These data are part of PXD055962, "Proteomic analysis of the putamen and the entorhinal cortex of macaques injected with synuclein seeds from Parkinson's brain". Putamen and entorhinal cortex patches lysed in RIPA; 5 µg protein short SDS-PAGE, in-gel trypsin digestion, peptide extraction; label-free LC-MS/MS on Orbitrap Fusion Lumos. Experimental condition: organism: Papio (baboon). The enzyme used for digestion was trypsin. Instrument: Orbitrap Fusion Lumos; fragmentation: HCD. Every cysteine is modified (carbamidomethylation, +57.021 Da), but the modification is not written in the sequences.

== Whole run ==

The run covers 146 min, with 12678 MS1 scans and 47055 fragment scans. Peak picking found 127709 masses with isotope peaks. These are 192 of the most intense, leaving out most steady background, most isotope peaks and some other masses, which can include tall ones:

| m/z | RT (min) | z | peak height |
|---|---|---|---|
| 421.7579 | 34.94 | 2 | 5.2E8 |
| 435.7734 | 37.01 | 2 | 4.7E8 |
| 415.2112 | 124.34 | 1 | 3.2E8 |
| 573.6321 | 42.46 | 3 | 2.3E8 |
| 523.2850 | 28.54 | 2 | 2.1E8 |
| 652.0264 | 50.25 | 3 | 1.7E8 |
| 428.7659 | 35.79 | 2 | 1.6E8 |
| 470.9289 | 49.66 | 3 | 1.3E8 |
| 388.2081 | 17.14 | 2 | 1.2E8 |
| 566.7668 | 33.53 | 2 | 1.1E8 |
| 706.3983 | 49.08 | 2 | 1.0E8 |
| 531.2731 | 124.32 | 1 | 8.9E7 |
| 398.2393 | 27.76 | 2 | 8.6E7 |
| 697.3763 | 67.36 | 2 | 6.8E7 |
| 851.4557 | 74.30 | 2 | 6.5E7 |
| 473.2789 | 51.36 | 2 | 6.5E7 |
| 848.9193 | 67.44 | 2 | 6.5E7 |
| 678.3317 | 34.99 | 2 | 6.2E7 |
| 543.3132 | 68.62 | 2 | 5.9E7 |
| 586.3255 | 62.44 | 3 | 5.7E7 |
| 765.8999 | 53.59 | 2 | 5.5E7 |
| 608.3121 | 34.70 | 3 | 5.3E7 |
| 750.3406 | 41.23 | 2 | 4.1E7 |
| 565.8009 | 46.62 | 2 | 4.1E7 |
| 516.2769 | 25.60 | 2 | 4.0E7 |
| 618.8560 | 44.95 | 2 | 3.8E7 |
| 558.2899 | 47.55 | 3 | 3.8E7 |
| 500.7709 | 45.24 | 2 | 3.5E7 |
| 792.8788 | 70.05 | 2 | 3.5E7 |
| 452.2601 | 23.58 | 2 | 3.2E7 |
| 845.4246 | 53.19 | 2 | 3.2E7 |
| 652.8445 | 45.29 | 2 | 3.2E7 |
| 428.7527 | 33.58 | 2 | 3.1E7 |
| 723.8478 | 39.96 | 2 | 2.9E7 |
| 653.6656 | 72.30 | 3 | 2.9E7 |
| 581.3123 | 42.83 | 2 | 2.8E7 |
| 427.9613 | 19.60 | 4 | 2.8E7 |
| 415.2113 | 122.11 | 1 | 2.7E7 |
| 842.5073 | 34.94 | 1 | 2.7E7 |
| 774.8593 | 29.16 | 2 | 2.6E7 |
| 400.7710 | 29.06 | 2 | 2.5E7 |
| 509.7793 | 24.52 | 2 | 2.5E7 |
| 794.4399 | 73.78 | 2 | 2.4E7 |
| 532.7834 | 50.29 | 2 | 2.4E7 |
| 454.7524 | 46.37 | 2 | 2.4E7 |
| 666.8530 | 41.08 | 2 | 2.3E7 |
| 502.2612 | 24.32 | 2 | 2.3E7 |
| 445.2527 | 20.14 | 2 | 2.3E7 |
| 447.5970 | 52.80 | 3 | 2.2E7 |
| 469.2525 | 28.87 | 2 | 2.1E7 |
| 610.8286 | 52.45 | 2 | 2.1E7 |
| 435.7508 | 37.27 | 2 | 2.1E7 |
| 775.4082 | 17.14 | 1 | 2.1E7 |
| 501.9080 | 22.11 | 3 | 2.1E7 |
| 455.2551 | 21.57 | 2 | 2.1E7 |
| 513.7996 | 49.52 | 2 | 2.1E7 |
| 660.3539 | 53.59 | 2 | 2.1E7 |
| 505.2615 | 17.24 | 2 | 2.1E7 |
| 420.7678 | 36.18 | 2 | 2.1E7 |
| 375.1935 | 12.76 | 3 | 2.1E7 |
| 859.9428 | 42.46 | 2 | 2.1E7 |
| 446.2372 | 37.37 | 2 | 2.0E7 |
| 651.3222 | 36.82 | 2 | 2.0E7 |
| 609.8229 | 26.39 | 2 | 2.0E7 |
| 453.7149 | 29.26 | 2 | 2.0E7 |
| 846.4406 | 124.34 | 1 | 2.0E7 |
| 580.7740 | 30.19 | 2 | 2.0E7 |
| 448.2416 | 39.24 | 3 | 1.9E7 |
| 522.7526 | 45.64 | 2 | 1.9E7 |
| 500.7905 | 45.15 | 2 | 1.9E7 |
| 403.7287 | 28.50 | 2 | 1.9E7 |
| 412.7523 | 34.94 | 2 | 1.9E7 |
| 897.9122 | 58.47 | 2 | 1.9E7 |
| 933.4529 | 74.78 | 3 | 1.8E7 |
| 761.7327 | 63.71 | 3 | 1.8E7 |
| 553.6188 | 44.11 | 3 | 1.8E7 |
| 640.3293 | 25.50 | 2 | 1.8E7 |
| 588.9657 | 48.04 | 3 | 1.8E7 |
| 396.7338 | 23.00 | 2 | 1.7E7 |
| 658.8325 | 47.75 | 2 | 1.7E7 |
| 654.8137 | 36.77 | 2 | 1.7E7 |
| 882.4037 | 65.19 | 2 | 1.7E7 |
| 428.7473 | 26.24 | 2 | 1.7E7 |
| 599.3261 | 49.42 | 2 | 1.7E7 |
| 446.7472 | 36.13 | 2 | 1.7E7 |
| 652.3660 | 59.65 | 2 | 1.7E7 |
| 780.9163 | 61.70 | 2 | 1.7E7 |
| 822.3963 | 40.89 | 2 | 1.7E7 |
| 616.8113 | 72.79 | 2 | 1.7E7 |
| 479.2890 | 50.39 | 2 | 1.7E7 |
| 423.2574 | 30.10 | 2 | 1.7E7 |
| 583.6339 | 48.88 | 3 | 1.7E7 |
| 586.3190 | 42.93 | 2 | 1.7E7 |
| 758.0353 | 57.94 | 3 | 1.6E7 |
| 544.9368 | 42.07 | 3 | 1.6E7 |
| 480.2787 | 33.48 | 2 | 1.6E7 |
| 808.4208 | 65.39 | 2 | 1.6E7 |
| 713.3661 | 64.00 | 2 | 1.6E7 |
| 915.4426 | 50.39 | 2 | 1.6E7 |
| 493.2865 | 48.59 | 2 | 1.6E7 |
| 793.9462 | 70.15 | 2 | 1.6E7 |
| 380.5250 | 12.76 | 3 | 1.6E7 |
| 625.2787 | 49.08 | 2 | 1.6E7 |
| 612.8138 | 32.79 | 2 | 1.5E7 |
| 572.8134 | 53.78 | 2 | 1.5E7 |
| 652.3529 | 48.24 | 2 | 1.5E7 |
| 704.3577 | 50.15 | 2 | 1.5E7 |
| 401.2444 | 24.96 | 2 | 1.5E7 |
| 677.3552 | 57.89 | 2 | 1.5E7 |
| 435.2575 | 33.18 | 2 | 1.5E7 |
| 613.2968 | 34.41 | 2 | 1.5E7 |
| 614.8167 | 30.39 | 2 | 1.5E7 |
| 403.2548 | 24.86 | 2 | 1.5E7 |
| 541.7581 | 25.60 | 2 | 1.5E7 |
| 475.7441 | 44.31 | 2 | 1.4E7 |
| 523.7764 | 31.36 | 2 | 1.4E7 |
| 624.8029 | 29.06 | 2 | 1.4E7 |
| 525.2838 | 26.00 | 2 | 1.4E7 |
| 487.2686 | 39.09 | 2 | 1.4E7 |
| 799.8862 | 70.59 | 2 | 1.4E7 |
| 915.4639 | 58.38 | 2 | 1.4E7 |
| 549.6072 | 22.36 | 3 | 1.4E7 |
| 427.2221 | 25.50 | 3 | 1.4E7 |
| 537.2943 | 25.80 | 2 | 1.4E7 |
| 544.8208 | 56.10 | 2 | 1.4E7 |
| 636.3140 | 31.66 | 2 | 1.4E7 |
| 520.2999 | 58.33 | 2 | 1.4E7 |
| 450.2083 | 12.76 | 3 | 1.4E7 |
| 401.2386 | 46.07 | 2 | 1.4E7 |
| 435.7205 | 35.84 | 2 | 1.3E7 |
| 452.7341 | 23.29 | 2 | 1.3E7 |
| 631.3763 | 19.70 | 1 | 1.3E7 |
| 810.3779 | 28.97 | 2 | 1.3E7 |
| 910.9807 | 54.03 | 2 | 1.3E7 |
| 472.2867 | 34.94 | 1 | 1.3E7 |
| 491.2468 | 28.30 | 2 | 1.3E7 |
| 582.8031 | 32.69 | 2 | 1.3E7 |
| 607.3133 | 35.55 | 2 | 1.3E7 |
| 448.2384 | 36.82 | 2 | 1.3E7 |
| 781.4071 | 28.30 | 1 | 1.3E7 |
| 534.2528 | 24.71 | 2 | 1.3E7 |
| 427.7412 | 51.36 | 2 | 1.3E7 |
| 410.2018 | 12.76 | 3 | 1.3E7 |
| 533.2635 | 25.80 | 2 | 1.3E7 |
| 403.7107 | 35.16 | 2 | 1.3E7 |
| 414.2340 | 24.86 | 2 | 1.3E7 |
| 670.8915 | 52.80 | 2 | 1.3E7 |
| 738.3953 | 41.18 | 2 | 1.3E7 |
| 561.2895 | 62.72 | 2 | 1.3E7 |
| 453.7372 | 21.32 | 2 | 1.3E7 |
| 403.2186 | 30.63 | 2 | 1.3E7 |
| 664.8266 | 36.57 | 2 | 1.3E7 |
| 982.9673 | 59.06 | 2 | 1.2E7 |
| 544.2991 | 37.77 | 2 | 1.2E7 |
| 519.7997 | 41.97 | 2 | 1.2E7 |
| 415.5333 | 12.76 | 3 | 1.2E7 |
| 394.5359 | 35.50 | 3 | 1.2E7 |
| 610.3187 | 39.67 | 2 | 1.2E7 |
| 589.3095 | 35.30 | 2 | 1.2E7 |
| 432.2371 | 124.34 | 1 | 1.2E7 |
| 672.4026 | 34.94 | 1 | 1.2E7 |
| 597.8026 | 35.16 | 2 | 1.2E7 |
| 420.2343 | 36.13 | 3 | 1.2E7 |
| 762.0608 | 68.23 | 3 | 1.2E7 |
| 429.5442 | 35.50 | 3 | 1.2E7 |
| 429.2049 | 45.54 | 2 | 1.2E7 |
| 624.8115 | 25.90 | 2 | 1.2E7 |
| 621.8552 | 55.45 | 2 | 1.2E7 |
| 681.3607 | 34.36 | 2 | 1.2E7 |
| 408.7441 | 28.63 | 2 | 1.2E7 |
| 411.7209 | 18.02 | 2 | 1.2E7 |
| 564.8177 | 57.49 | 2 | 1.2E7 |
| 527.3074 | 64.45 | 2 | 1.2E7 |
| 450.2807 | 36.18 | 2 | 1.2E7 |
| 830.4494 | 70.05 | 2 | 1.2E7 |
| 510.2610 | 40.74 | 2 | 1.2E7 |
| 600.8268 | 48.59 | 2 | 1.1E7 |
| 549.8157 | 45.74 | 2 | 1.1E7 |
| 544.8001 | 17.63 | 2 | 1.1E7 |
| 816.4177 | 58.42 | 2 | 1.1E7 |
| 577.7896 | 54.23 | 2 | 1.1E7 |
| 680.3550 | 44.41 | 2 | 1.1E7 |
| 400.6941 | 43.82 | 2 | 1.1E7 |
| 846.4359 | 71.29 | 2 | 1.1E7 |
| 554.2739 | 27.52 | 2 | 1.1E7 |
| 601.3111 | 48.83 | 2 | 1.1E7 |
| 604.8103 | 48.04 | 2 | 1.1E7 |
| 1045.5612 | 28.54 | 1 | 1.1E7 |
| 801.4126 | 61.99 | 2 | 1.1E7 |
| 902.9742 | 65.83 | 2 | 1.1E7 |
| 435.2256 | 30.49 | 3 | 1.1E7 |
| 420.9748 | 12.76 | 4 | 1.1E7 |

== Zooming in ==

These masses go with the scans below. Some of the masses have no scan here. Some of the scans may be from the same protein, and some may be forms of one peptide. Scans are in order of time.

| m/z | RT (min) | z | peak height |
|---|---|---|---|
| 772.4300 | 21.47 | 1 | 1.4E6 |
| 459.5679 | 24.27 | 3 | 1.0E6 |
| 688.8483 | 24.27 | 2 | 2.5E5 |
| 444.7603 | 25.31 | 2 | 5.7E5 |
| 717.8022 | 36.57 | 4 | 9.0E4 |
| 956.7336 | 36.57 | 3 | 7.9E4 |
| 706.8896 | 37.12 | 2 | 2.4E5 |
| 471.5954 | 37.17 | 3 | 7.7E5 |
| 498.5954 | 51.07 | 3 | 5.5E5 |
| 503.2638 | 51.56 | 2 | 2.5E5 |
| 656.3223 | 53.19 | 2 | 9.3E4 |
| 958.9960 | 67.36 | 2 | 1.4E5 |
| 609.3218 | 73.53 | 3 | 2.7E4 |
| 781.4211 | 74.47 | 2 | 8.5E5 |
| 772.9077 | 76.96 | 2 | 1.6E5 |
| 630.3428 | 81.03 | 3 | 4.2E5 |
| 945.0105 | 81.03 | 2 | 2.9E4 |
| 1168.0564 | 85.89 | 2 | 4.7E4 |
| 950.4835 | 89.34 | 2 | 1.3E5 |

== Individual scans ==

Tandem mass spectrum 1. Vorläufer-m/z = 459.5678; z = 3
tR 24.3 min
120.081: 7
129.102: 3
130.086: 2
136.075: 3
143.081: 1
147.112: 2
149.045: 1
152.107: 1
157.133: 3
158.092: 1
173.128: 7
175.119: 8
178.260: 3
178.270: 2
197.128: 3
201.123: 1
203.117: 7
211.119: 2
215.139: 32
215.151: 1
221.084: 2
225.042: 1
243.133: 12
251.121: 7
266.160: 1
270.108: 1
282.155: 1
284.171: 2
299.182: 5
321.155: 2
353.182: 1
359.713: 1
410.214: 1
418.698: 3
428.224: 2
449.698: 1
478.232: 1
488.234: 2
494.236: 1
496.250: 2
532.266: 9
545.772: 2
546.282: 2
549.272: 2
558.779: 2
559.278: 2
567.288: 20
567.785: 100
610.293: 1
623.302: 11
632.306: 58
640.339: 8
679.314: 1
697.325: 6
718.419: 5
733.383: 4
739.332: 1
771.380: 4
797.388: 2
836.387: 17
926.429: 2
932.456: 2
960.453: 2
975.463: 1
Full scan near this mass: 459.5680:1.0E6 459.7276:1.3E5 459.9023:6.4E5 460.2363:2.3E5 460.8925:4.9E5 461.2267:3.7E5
Assignment: LEAARPGDAGTYR
ID confidence: 0.99
Protein: Immunoglobulin superfamily member 8 (IGSF8, A0A8I5N8E1, Papio anubis)
Peak identities:
136.075	immonium Y
143.081	internal AA
158.092	y1-NH3
175.119	y1
215.139	a2
243.133	b2
270.108	internal PGD
299.182	internal AAR
321.155	y2-NH3
418.698	y8(2+)
428.224	internal EAAR
488.234	y9-NH3(2+)
496.250	y4
532.266	y10(2+)
549.272	y5-H2O
558.779	y11-H2O(2+)
559.278	y11-H2O(2+)+i
567.288	y5
567.785	y11(2+)
623.302	y12-H2O(2+)
632.306	y12(2+)
739.332	y7
836.387	y8
975.463	y9-NH3

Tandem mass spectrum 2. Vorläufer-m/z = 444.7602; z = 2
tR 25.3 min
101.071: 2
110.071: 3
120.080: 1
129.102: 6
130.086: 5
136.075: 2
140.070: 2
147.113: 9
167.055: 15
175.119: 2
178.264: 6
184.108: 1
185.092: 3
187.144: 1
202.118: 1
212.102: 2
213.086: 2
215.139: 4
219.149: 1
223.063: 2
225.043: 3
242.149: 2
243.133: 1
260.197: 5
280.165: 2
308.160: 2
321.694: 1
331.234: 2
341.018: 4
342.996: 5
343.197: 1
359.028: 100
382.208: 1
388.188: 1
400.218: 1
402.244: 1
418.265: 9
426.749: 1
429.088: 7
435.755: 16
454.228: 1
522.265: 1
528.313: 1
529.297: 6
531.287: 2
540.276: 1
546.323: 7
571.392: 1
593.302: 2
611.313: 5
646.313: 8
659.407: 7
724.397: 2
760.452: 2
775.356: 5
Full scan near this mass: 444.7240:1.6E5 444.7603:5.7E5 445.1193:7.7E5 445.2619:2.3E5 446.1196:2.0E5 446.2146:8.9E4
Assignment: QTLQSAIK
ID confidence: 0.99
Protein: a variant or close relative of Serine/threonine-protein phosphatase (PPP3CA, A0A2I3N1U0, Papio anubis)
Peak identities:
101.071	a1
129.102	y1-H2O
130.086	y1-NH3
147.113	y1
202.118	a2
212.102	b2-H2O
213.086	b2-NH3
260.197	y2
321.694	y6-NH3(2+)
331.234	y3
343.197	b3
400.218	internal LQSA
418.265	y4
435.755	precursor-H2O(2+)
454.228	b4-NH3
528.313	y5-H2O
529.297	y5-NH3
540.276	b5-H2O
546.323	y5
611.313	b6-H2O
659.407	y6
724.397	b7-H2O
760.452	y7

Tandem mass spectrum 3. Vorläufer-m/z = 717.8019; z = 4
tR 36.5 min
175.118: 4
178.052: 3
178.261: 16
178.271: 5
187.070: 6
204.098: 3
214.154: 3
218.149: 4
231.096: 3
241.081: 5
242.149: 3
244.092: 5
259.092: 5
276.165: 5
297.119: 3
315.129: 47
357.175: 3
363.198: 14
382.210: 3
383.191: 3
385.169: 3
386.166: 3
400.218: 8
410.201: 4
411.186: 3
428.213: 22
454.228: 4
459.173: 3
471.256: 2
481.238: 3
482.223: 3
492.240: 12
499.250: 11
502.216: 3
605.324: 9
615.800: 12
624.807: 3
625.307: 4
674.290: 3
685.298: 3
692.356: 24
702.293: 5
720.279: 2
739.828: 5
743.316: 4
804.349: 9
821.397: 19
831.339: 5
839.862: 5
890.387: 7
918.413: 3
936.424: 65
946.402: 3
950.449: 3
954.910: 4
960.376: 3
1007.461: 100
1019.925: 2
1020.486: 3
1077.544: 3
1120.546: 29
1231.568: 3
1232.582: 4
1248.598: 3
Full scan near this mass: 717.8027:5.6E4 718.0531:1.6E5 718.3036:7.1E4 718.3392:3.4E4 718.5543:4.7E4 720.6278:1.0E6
Assignment: DKEEAEEEETAEEEEAAKEESEEAK
ID confidence: 0.90
Protein: Neurofilament light polypeptide (NEFL, A0A096NG79, Papio anubis)
Peak identities:
218.149	y2
411.186	y7(2+)
502.216	b4
674.290	y6-H2O
702.293	b6
739.828	y13(2+)
804.349	y14(2+)
831.339	b7
839.862	y15(2+)
890.387	y16(2+)
946.402	y17-NH3(2+)
954.910	y17(2+)
960.376	b8
1020.486	y9
Probably mixed in: ADQLADESLESTR (2+, m/z 717.84): y1 175.118, b2 187.070, y2 276.165, b3 315.129, y3 363.198, b4 428.213, y4 492.240, b5 499.250, y5 605.324, y6 692.356, b7 743.316, y7 821.397, y8 936.424, y9 1007.461, y10 1120.546, y11 1248.598

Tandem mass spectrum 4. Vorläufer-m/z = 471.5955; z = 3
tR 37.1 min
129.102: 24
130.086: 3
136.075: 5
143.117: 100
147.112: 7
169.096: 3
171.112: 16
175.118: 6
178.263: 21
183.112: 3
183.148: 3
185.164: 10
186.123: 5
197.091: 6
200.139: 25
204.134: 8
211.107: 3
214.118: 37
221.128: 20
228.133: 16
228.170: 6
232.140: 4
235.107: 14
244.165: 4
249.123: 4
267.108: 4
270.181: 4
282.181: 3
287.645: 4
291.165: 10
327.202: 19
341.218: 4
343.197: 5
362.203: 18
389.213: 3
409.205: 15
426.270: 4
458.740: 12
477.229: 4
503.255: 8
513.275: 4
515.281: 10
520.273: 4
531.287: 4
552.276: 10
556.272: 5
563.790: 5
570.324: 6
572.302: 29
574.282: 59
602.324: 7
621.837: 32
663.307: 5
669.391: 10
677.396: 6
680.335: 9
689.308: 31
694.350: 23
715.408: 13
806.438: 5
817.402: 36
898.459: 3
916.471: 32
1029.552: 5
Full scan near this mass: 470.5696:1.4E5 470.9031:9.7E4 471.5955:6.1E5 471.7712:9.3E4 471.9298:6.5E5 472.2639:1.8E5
Assignment: GIVNIVKDPDASGK
ID confidence: 0.99
Protein: NADH dehydrogenase [ubiquinone] 1 alpha subcomplex subunit 9, mitochondrial (NDUFA9, A0A096MT44, Papio anubis)
Peak identities:
129.102	y1-H2O
130.086	y1-NH3
143.117	a2
147.112	y1
171.112	b2
186.123	y2-H2O
200.139	internal NI-CO
204.134	y2
214.118	internal VN
228.133	internal NI
228.170	internal VK
270.181	b3
287.645	y6(2+)
291.165	y3
327.202	internal IVN
343.197	internal VKD
362.203	y4
409.205	y8(2+)
426.270	internal VNIV
458.740	y9(2+)
477.229	y5
515.281	y10(2+)
556.272	y6-H2O
563.790	y11-NH3(2+)
572.302	y11(2+)
574.282	y6
621.837	y12(2+)
689.308	y7
817.402	y8
898.459	y9-H2O
916.471	y9
1029.552	y10

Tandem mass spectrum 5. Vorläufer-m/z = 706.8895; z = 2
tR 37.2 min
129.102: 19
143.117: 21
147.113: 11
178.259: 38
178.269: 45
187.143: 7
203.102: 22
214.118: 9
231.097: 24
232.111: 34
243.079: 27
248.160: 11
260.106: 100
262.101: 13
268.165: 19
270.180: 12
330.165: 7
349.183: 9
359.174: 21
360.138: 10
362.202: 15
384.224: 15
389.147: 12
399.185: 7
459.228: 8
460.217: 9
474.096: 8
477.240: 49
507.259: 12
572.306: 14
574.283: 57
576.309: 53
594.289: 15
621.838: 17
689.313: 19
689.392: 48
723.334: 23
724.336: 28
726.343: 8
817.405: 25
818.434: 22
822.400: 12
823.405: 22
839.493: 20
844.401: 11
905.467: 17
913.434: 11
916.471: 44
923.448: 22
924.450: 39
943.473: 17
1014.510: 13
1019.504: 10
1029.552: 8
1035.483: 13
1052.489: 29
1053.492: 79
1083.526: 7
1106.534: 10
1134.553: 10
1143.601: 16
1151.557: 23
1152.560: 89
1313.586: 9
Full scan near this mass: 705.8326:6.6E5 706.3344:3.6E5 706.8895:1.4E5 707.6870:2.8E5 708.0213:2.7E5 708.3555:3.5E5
Same neutral mass as scan 4, in a different charge state and at about the same time. Shared peaks include that scan's y4, y6, y7, y8, y9, y10, y11(2+) and y12(2+).
Assignment: GIVNIVKDPDASGK
ID confidence: 0.99
Protein: NADH dehydrogenase [ubiquinone] 1 alpha subcomplex subunit 9, mitochondrial (NDUFA9, A0A096MT44, Papio anubis)
Peak identities:
129.102	y1-H2O
143.117	a2
147.113	y1
270.180	b3
362.202	y4
384.224	b4
572.306	y11(2+)
574.283	y6
621.838	y12(2+)
689.313	y7
817.405	y8
839.493	b8
916.471	y9
1029.552	y10
1143.601	y11
Probably mixed in: TEELNKEVASNSELVQSSR (3+, m/z 707.35): b2 231.097, y3 349.183, b3 360.138, y4 477.240, y5 576.309, y6 689.392, y7 818.434, b7 844.401, y8 905.467, b8 943.473, b9 1014.510, y9 1019.504

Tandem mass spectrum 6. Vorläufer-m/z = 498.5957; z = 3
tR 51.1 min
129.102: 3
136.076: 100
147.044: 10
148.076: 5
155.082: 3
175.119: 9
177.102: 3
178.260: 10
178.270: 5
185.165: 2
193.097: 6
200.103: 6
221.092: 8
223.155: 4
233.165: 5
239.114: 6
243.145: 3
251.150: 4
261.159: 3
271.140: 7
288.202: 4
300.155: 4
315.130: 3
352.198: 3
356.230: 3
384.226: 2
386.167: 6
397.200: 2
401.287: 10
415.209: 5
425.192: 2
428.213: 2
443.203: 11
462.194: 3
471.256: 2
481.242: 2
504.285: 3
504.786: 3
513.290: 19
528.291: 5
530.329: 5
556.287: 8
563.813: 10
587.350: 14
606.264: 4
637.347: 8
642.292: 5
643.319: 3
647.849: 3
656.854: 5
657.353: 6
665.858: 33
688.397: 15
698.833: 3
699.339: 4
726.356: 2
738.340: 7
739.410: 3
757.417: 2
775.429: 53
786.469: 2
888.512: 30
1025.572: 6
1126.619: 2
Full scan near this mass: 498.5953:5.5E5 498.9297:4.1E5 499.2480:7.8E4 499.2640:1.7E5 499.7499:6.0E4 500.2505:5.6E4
Assignment: YGFTHLSTGELLR
ID confidence: 0.99
Protein: Adenylate kinase isoenzyme 5 (AK5, A0A096N7X5, Papio anubis)
Peak identities:
136.076	immonium Y
175.119	y1
193.097	a2
221.092	b2
223.155	internal HL-CO
239.114	internal TH
251.150	internal HL
288.202	y2
300.155	internal GEL
352.198	internal THL
401.287	y3
443.203	internal GFTH
504.285	y9-H2O(2+)
504.786	y9-H2O(2+)+i
513.290	y9(2+)
530.329	y4
563.813	y10(2+)
587.350	y5
606.264	b5
637.347	y11(2+)
656.854	y12-H2O(2+)
657.353	y12-H2O(2+)+i
665.858	y12(2+)
688.397	y6
757.417	y7-H2O
775.429	y7
888.512	y8
1025.572	y9
1126.619	y10

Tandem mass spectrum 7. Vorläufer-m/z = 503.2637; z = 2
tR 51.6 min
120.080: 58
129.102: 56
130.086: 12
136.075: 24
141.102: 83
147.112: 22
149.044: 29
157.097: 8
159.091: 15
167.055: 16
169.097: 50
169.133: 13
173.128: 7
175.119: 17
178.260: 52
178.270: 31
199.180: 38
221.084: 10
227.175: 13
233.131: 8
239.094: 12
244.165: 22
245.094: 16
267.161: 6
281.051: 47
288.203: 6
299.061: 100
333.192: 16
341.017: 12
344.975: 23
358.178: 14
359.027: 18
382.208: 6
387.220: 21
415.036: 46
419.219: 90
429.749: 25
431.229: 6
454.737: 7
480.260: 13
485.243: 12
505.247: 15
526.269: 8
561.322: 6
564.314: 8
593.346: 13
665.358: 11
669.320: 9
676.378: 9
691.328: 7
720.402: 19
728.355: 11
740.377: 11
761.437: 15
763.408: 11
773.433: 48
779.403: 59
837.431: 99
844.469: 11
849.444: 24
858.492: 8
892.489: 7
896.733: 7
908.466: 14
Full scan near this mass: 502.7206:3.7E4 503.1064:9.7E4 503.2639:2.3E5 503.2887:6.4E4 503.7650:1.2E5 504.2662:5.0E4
Assignment: PAPM(ox)IFWK
ID confidence: 0.99
Protein: OX-2 membrane glycoprotein (CD200, A0A2I3LGN1, Papio anubis)
Peak identities:
120.080	immonium F
129.102	y1-H2O
130.086	y1-NH3
141.102	a2
147.112	y1
159.091	immonium W
169.097	b2
333.192	y2
358.178	internal PM(ox)I
387.220	y6-CH4SO(2+)
419.219	y6(2+)
454.737	y7(2+)
480.260	y3
505.247	internal PM(ox)IF
526.269	b5
593.346	y4
676.378	y5-CH4SO
691.328	internal PM(ox)IFW
740.377	y5
773.433	y6-CH4SO
837.431	y6
844.469	y7-CH4SO
908.466	y7

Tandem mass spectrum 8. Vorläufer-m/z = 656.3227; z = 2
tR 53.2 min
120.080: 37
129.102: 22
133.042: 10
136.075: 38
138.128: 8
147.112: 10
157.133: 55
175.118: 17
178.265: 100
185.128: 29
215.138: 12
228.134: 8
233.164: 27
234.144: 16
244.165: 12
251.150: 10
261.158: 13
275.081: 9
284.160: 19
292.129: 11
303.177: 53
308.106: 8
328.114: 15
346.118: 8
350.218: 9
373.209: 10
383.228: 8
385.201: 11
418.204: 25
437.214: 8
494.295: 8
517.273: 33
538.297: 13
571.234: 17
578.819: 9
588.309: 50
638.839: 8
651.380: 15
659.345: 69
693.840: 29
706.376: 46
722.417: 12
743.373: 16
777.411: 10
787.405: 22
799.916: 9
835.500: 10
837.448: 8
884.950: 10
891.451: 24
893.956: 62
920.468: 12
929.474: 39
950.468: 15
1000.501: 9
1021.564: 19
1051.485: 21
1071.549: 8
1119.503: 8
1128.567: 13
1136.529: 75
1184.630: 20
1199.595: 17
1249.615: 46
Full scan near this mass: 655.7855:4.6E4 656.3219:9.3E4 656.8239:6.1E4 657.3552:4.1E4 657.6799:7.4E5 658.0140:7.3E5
Assignment: IFCNAPDFISK
ID confidence: 0.99
Protein: Potassium channel tetramerization domain containing 4 (KCTD4, A0A096MMQ1, Papio anubis)
Peak identities:
120.080	immonium F
129.102	y1-H2O
133.042	immonium C(cam)
147.112	y1
233.164	a2
234.144	y2
261.158	b2
494.295	y4
706.376	y6
777.411	y7
891.451	y8
1051.485	y9

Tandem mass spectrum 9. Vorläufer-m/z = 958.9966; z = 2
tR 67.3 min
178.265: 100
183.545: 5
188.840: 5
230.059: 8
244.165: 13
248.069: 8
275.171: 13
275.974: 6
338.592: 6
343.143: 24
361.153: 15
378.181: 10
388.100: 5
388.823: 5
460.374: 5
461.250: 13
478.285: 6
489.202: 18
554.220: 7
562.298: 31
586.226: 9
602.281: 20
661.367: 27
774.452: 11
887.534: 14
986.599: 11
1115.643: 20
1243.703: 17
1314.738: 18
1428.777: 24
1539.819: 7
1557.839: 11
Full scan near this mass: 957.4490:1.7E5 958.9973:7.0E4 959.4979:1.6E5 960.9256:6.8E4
Assignment: CSLQNAQEVLIVTWQK
ID confidence: 0.99
Protein: OX-2 membrane glycoprotein (CD200, A0A2I3LGN1, Papio anubis)
Peak identities:
230.059	b2-H2O
248.069	b2
275.171	y2
343.143	b3-H2O
361.153	b3
461.250	y3
562.298	y4
586.226	b5-NH3
661.367	y5
774.452	y6
887.534	y7
986.599	y8
1115.643	y9
1243.703	y10
1314.738	y11
1428.777	y12
1539.819	y13-NH3

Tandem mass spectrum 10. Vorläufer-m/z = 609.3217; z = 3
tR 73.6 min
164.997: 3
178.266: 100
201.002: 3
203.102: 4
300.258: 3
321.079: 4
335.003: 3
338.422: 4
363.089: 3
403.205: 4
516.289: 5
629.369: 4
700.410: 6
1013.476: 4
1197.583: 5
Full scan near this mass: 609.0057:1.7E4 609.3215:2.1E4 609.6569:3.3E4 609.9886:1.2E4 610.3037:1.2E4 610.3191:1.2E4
Assignment: NDLYHAGELLALLNNR
ID confidence: 0.90
Protein: Acid-sensing ion channel 1 (ASIC1, A0A2I3NES1, Papio anubis)
Peak identities:
403.205	y3
516.289	y4
629.369	y5
700.410	y6
1013.476	b9
1197.583	b11

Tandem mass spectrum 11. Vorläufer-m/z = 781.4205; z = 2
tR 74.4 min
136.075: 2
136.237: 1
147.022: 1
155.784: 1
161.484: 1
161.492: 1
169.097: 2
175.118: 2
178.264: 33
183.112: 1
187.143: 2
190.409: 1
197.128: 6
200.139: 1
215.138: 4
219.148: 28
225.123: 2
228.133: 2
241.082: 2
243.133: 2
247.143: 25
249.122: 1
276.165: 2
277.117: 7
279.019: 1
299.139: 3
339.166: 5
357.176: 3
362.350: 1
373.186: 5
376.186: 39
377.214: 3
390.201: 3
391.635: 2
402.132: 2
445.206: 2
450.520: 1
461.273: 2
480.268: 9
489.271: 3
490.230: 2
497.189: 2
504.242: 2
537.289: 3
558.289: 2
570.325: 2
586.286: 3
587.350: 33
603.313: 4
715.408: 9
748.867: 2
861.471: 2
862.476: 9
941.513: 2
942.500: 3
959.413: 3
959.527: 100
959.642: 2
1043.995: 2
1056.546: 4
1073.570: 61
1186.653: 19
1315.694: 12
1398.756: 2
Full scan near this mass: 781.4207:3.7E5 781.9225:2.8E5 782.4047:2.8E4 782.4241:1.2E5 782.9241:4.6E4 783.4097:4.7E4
Assignment: VFEINPFQPLTTR
ID confidence: 0.99
Protein: NADH dehydrogenase [ubiquinone] 1 alpha subcomplex subunit 9, mitochondrial (NDUFA9, A0A096MT44, Papio anubis)
Peak identities:
175.118	y1
187.143	internal LT-CO
197.128	internal LT-H2O
200.139	internal IN-CO
215.138	internal LT
219.148	a2
225.123	internal EI-H2O
228.133	internal IN
243.133	internal EI
247.143	b2
249.122	internal FE-CO
276.165	y2
277.117	internal FE
339.166	internal EIN-H2O
357.176	internal EIN
373.186	internal PFQ
376.186	b3
377.214	y3
390.201	internal FEI
461.273	a4
480.268	y8(2+)
489.271	b4
504.242	internal FEIN
537.289	y9(2+)
570.325	y5-NH3
586.286	b5-NH3
587.350	y5
603.313	b5
715.408	y6
862.476	y7
941.513	y8-H2O
942.500	y8-NH3
959.527	y8
1056.546	y9-NH3
1073.570	y9
1186.653	y10
1315.694	y11

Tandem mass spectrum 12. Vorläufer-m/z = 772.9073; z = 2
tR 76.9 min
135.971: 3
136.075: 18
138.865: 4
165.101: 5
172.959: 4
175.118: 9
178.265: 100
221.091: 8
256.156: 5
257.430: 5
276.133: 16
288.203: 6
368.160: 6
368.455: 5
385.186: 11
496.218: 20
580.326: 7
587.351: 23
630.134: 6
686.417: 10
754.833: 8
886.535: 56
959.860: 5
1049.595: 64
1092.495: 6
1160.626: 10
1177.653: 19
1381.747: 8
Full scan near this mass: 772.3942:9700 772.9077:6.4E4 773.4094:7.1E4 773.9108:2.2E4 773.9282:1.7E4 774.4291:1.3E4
Assignment: YGFQYISVGELLR
ID confidence: 0.99
Protein: Adenylate kinase isoenzyme 5 (AK5, A0A096N7X5, Papio anubis)
Peak identities:
136.075	immonium Y
175.118	y1
221.091	b2
276.133	internal FQ
288.203	y2
368.160	b3
496.218	b4
580.326	y10-H2O(2+)
587.351	y5
686.417	y6
886.535	y8
1049.595	y9
1160.626	y10-NH3
1177.653	y10
1381.747	y12

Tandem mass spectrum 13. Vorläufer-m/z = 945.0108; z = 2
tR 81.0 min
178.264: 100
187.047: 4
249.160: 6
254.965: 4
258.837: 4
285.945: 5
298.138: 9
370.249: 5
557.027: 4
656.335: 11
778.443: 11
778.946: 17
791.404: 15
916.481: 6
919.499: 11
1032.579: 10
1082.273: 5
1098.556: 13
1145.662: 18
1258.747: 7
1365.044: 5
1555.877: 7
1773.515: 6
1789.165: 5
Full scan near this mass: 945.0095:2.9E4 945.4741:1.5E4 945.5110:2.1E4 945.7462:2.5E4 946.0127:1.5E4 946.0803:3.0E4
Assignment: DAFPEAIIIKPSDIFGR
ID confidence: 0.90
Protein: NADH dehydrogenase [ubiquinone] 1 alpha subcomplex subunit 9, mitochondrial (NDUFA9, A0A096MT44, Papio anubis)
Peak identities:
298.138	internal PEA
778.443	y14(2+)
778.946	y14(2+)+i
791.404	y7
919.499	y8
1032.579	y9
1145.662	y10
1258.747	y11
1555.877	y14

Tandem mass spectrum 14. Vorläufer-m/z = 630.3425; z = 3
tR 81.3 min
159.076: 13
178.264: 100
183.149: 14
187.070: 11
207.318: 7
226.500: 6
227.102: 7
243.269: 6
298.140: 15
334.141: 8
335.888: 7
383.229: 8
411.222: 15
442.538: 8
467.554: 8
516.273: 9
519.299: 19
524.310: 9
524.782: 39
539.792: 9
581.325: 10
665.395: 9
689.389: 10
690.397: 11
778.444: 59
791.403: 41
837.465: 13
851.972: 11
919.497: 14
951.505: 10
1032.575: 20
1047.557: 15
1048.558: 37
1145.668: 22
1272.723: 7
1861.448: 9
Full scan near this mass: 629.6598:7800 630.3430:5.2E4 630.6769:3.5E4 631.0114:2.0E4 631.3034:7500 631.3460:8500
Same neutral mass as scan 13, in a different charge state and at about the same time. Recurring here: that scan's y7, y8, y9, y10 and y14(2+).
Assignment: DAFPEAIIIKPSDIFGR
ID confidence: 0.90
Protein: NADH dehydrogenase [ubiquinone] 1 alpha subcomplex subunit 9, mitochondrial (NDUFA9, A0A096MT44, Papio anubis)
Peak identities:
159.076	a2
187.070	b2
298.140	internal PEA
334.141	b3
411.222	internal PEAI
519.299	y14(3+)
524.310	internal PEAII
665.395	y12(2+)
778.444	y14(2+)
791.403	y7
851.972	y15(2+)
919.497	y8
1032.575	y9
1145.668	y10

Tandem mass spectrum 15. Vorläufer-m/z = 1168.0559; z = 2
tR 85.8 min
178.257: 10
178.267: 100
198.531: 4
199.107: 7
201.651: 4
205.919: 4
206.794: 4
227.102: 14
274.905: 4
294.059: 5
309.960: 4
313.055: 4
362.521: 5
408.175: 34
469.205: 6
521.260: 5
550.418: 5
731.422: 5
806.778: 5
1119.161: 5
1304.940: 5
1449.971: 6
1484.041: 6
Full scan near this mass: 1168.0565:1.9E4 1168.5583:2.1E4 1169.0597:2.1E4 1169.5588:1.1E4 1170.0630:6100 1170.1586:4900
Assignment: EGQGSSAVGFDVPQQDVILPEY
ID confidence: 0.60
Protein: Calcium/calmodulin-dependent protein kinase type IV (CAMK4, A0A096N9Y8, Papio anubis), if the peptide is right
Peak identities:
408.175	y3
521.260	y4

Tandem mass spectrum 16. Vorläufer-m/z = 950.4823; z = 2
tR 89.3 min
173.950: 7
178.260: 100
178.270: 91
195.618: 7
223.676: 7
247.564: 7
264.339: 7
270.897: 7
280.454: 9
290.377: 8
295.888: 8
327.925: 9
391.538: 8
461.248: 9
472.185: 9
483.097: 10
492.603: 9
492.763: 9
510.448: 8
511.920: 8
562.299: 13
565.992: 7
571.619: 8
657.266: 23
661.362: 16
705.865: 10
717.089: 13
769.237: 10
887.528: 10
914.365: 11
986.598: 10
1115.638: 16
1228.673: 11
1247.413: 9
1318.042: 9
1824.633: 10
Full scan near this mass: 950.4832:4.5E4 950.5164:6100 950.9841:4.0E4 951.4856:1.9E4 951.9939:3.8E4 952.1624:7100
Assignment: CSLQ(-nh3)NAQEVLIVTWQK
ID confidence: 0.40
Lower-ranked matches: CSLQN(-nh3)AQEVLIVTWQK, 0.20; CSLQNAQ(-nh3)EVLIVTWQK, 0.15
The doubt is over which residue is modified.
Protein: OX-2 membrane glycoprotein (CD200, A0A2I3LGN1, Papio anubis), if the peptide is right
Peak identities, taking the likeliest candidate:
461.248	y3
472.185	b4
562.299	y4
657.266	b6
661.362	y5
887.528	y7
914.365	b8
986.598	y8
1115.638	y9

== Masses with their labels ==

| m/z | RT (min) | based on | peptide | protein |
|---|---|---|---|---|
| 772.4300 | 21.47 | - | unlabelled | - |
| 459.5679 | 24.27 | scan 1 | LEAARPGDAGTYR | IGSF8 |
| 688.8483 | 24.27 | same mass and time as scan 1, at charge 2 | LEAARPGDAGTYR | IGSF8 |
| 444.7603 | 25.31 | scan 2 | QTLQSAIK | a variant or close relative of PPP3CA |
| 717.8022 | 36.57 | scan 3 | DKEEAEEEETAEEEEAAKEESEEAK | NEFL |
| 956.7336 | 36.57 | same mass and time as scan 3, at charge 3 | DKEEAEEEETAEEEEAAKEESEEAK | NEFL |
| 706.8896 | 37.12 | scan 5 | GIVNIVKDPDASGK | NDUFA9 |
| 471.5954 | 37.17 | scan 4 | GIVNIVKDPDASGK | NDUFA9 |
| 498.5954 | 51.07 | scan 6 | YGFTHLSTGELLR | AK5 |
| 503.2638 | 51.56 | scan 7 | PAPM(ox)IFWK | CD200 |
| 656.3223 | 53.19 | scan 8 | IFCNAPDFISK | KCTD4 |
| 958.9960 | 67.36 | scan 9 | CSLQNAQEVLIVTWQK | CD200 |
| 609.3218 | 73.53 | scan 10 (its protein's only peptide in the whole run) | NDLYHAGELLALLNNR | ASIC1 (rests on one peptide) |
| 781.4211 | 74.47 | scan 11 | VFEINPFQPLTTR | NDUFA9 |
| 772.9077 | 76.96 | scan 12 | YGFQYISVGELLR | AK5 |
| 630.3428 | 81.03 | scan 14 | DAFPEAIIIKPSDIFGR | NDUFA9 |
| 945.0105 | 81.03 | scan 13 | DAFPEAIIIKPSDIFGR | NDUFA9 |
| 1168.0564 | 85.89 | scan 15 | EGQGSSAVGFDVPQQDVILPEY (uncertain) | CAMK4, if the peptide is right |
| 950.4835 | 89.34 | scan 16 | CSLQ(-nh3)NAQEVLIVTWQK (only a guess) | CD200, if the peptide is right |

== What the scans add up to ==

- Scans 4, 5, 11, 13 and 14: 3 peptides of NADH dehydrogenase [ubiquinone] 1 alpha subcomplex subunit 9, mitochondrial (NDUFA9, A0A096MT44, Papio anubis). These scans cover residues 193-209, 248-261 and 304-316 of its 377 residues.
- Scans 6 and 12: 2 peptides of Adenylate kinase isoenzyme 5 (AK5, A0A096N7X5, Papio anubis). These scans cover residues 156-168 and 400-412 of its 562 residues.
- Scans 7 and 9: 2 peptides of OX-2 membrane glycoprotein (CD200, A0A2I3LGN1, Papio anubis). These scans cover residues 76-91 and 191-198 of its 294 residues. Scan 16 may belong here too.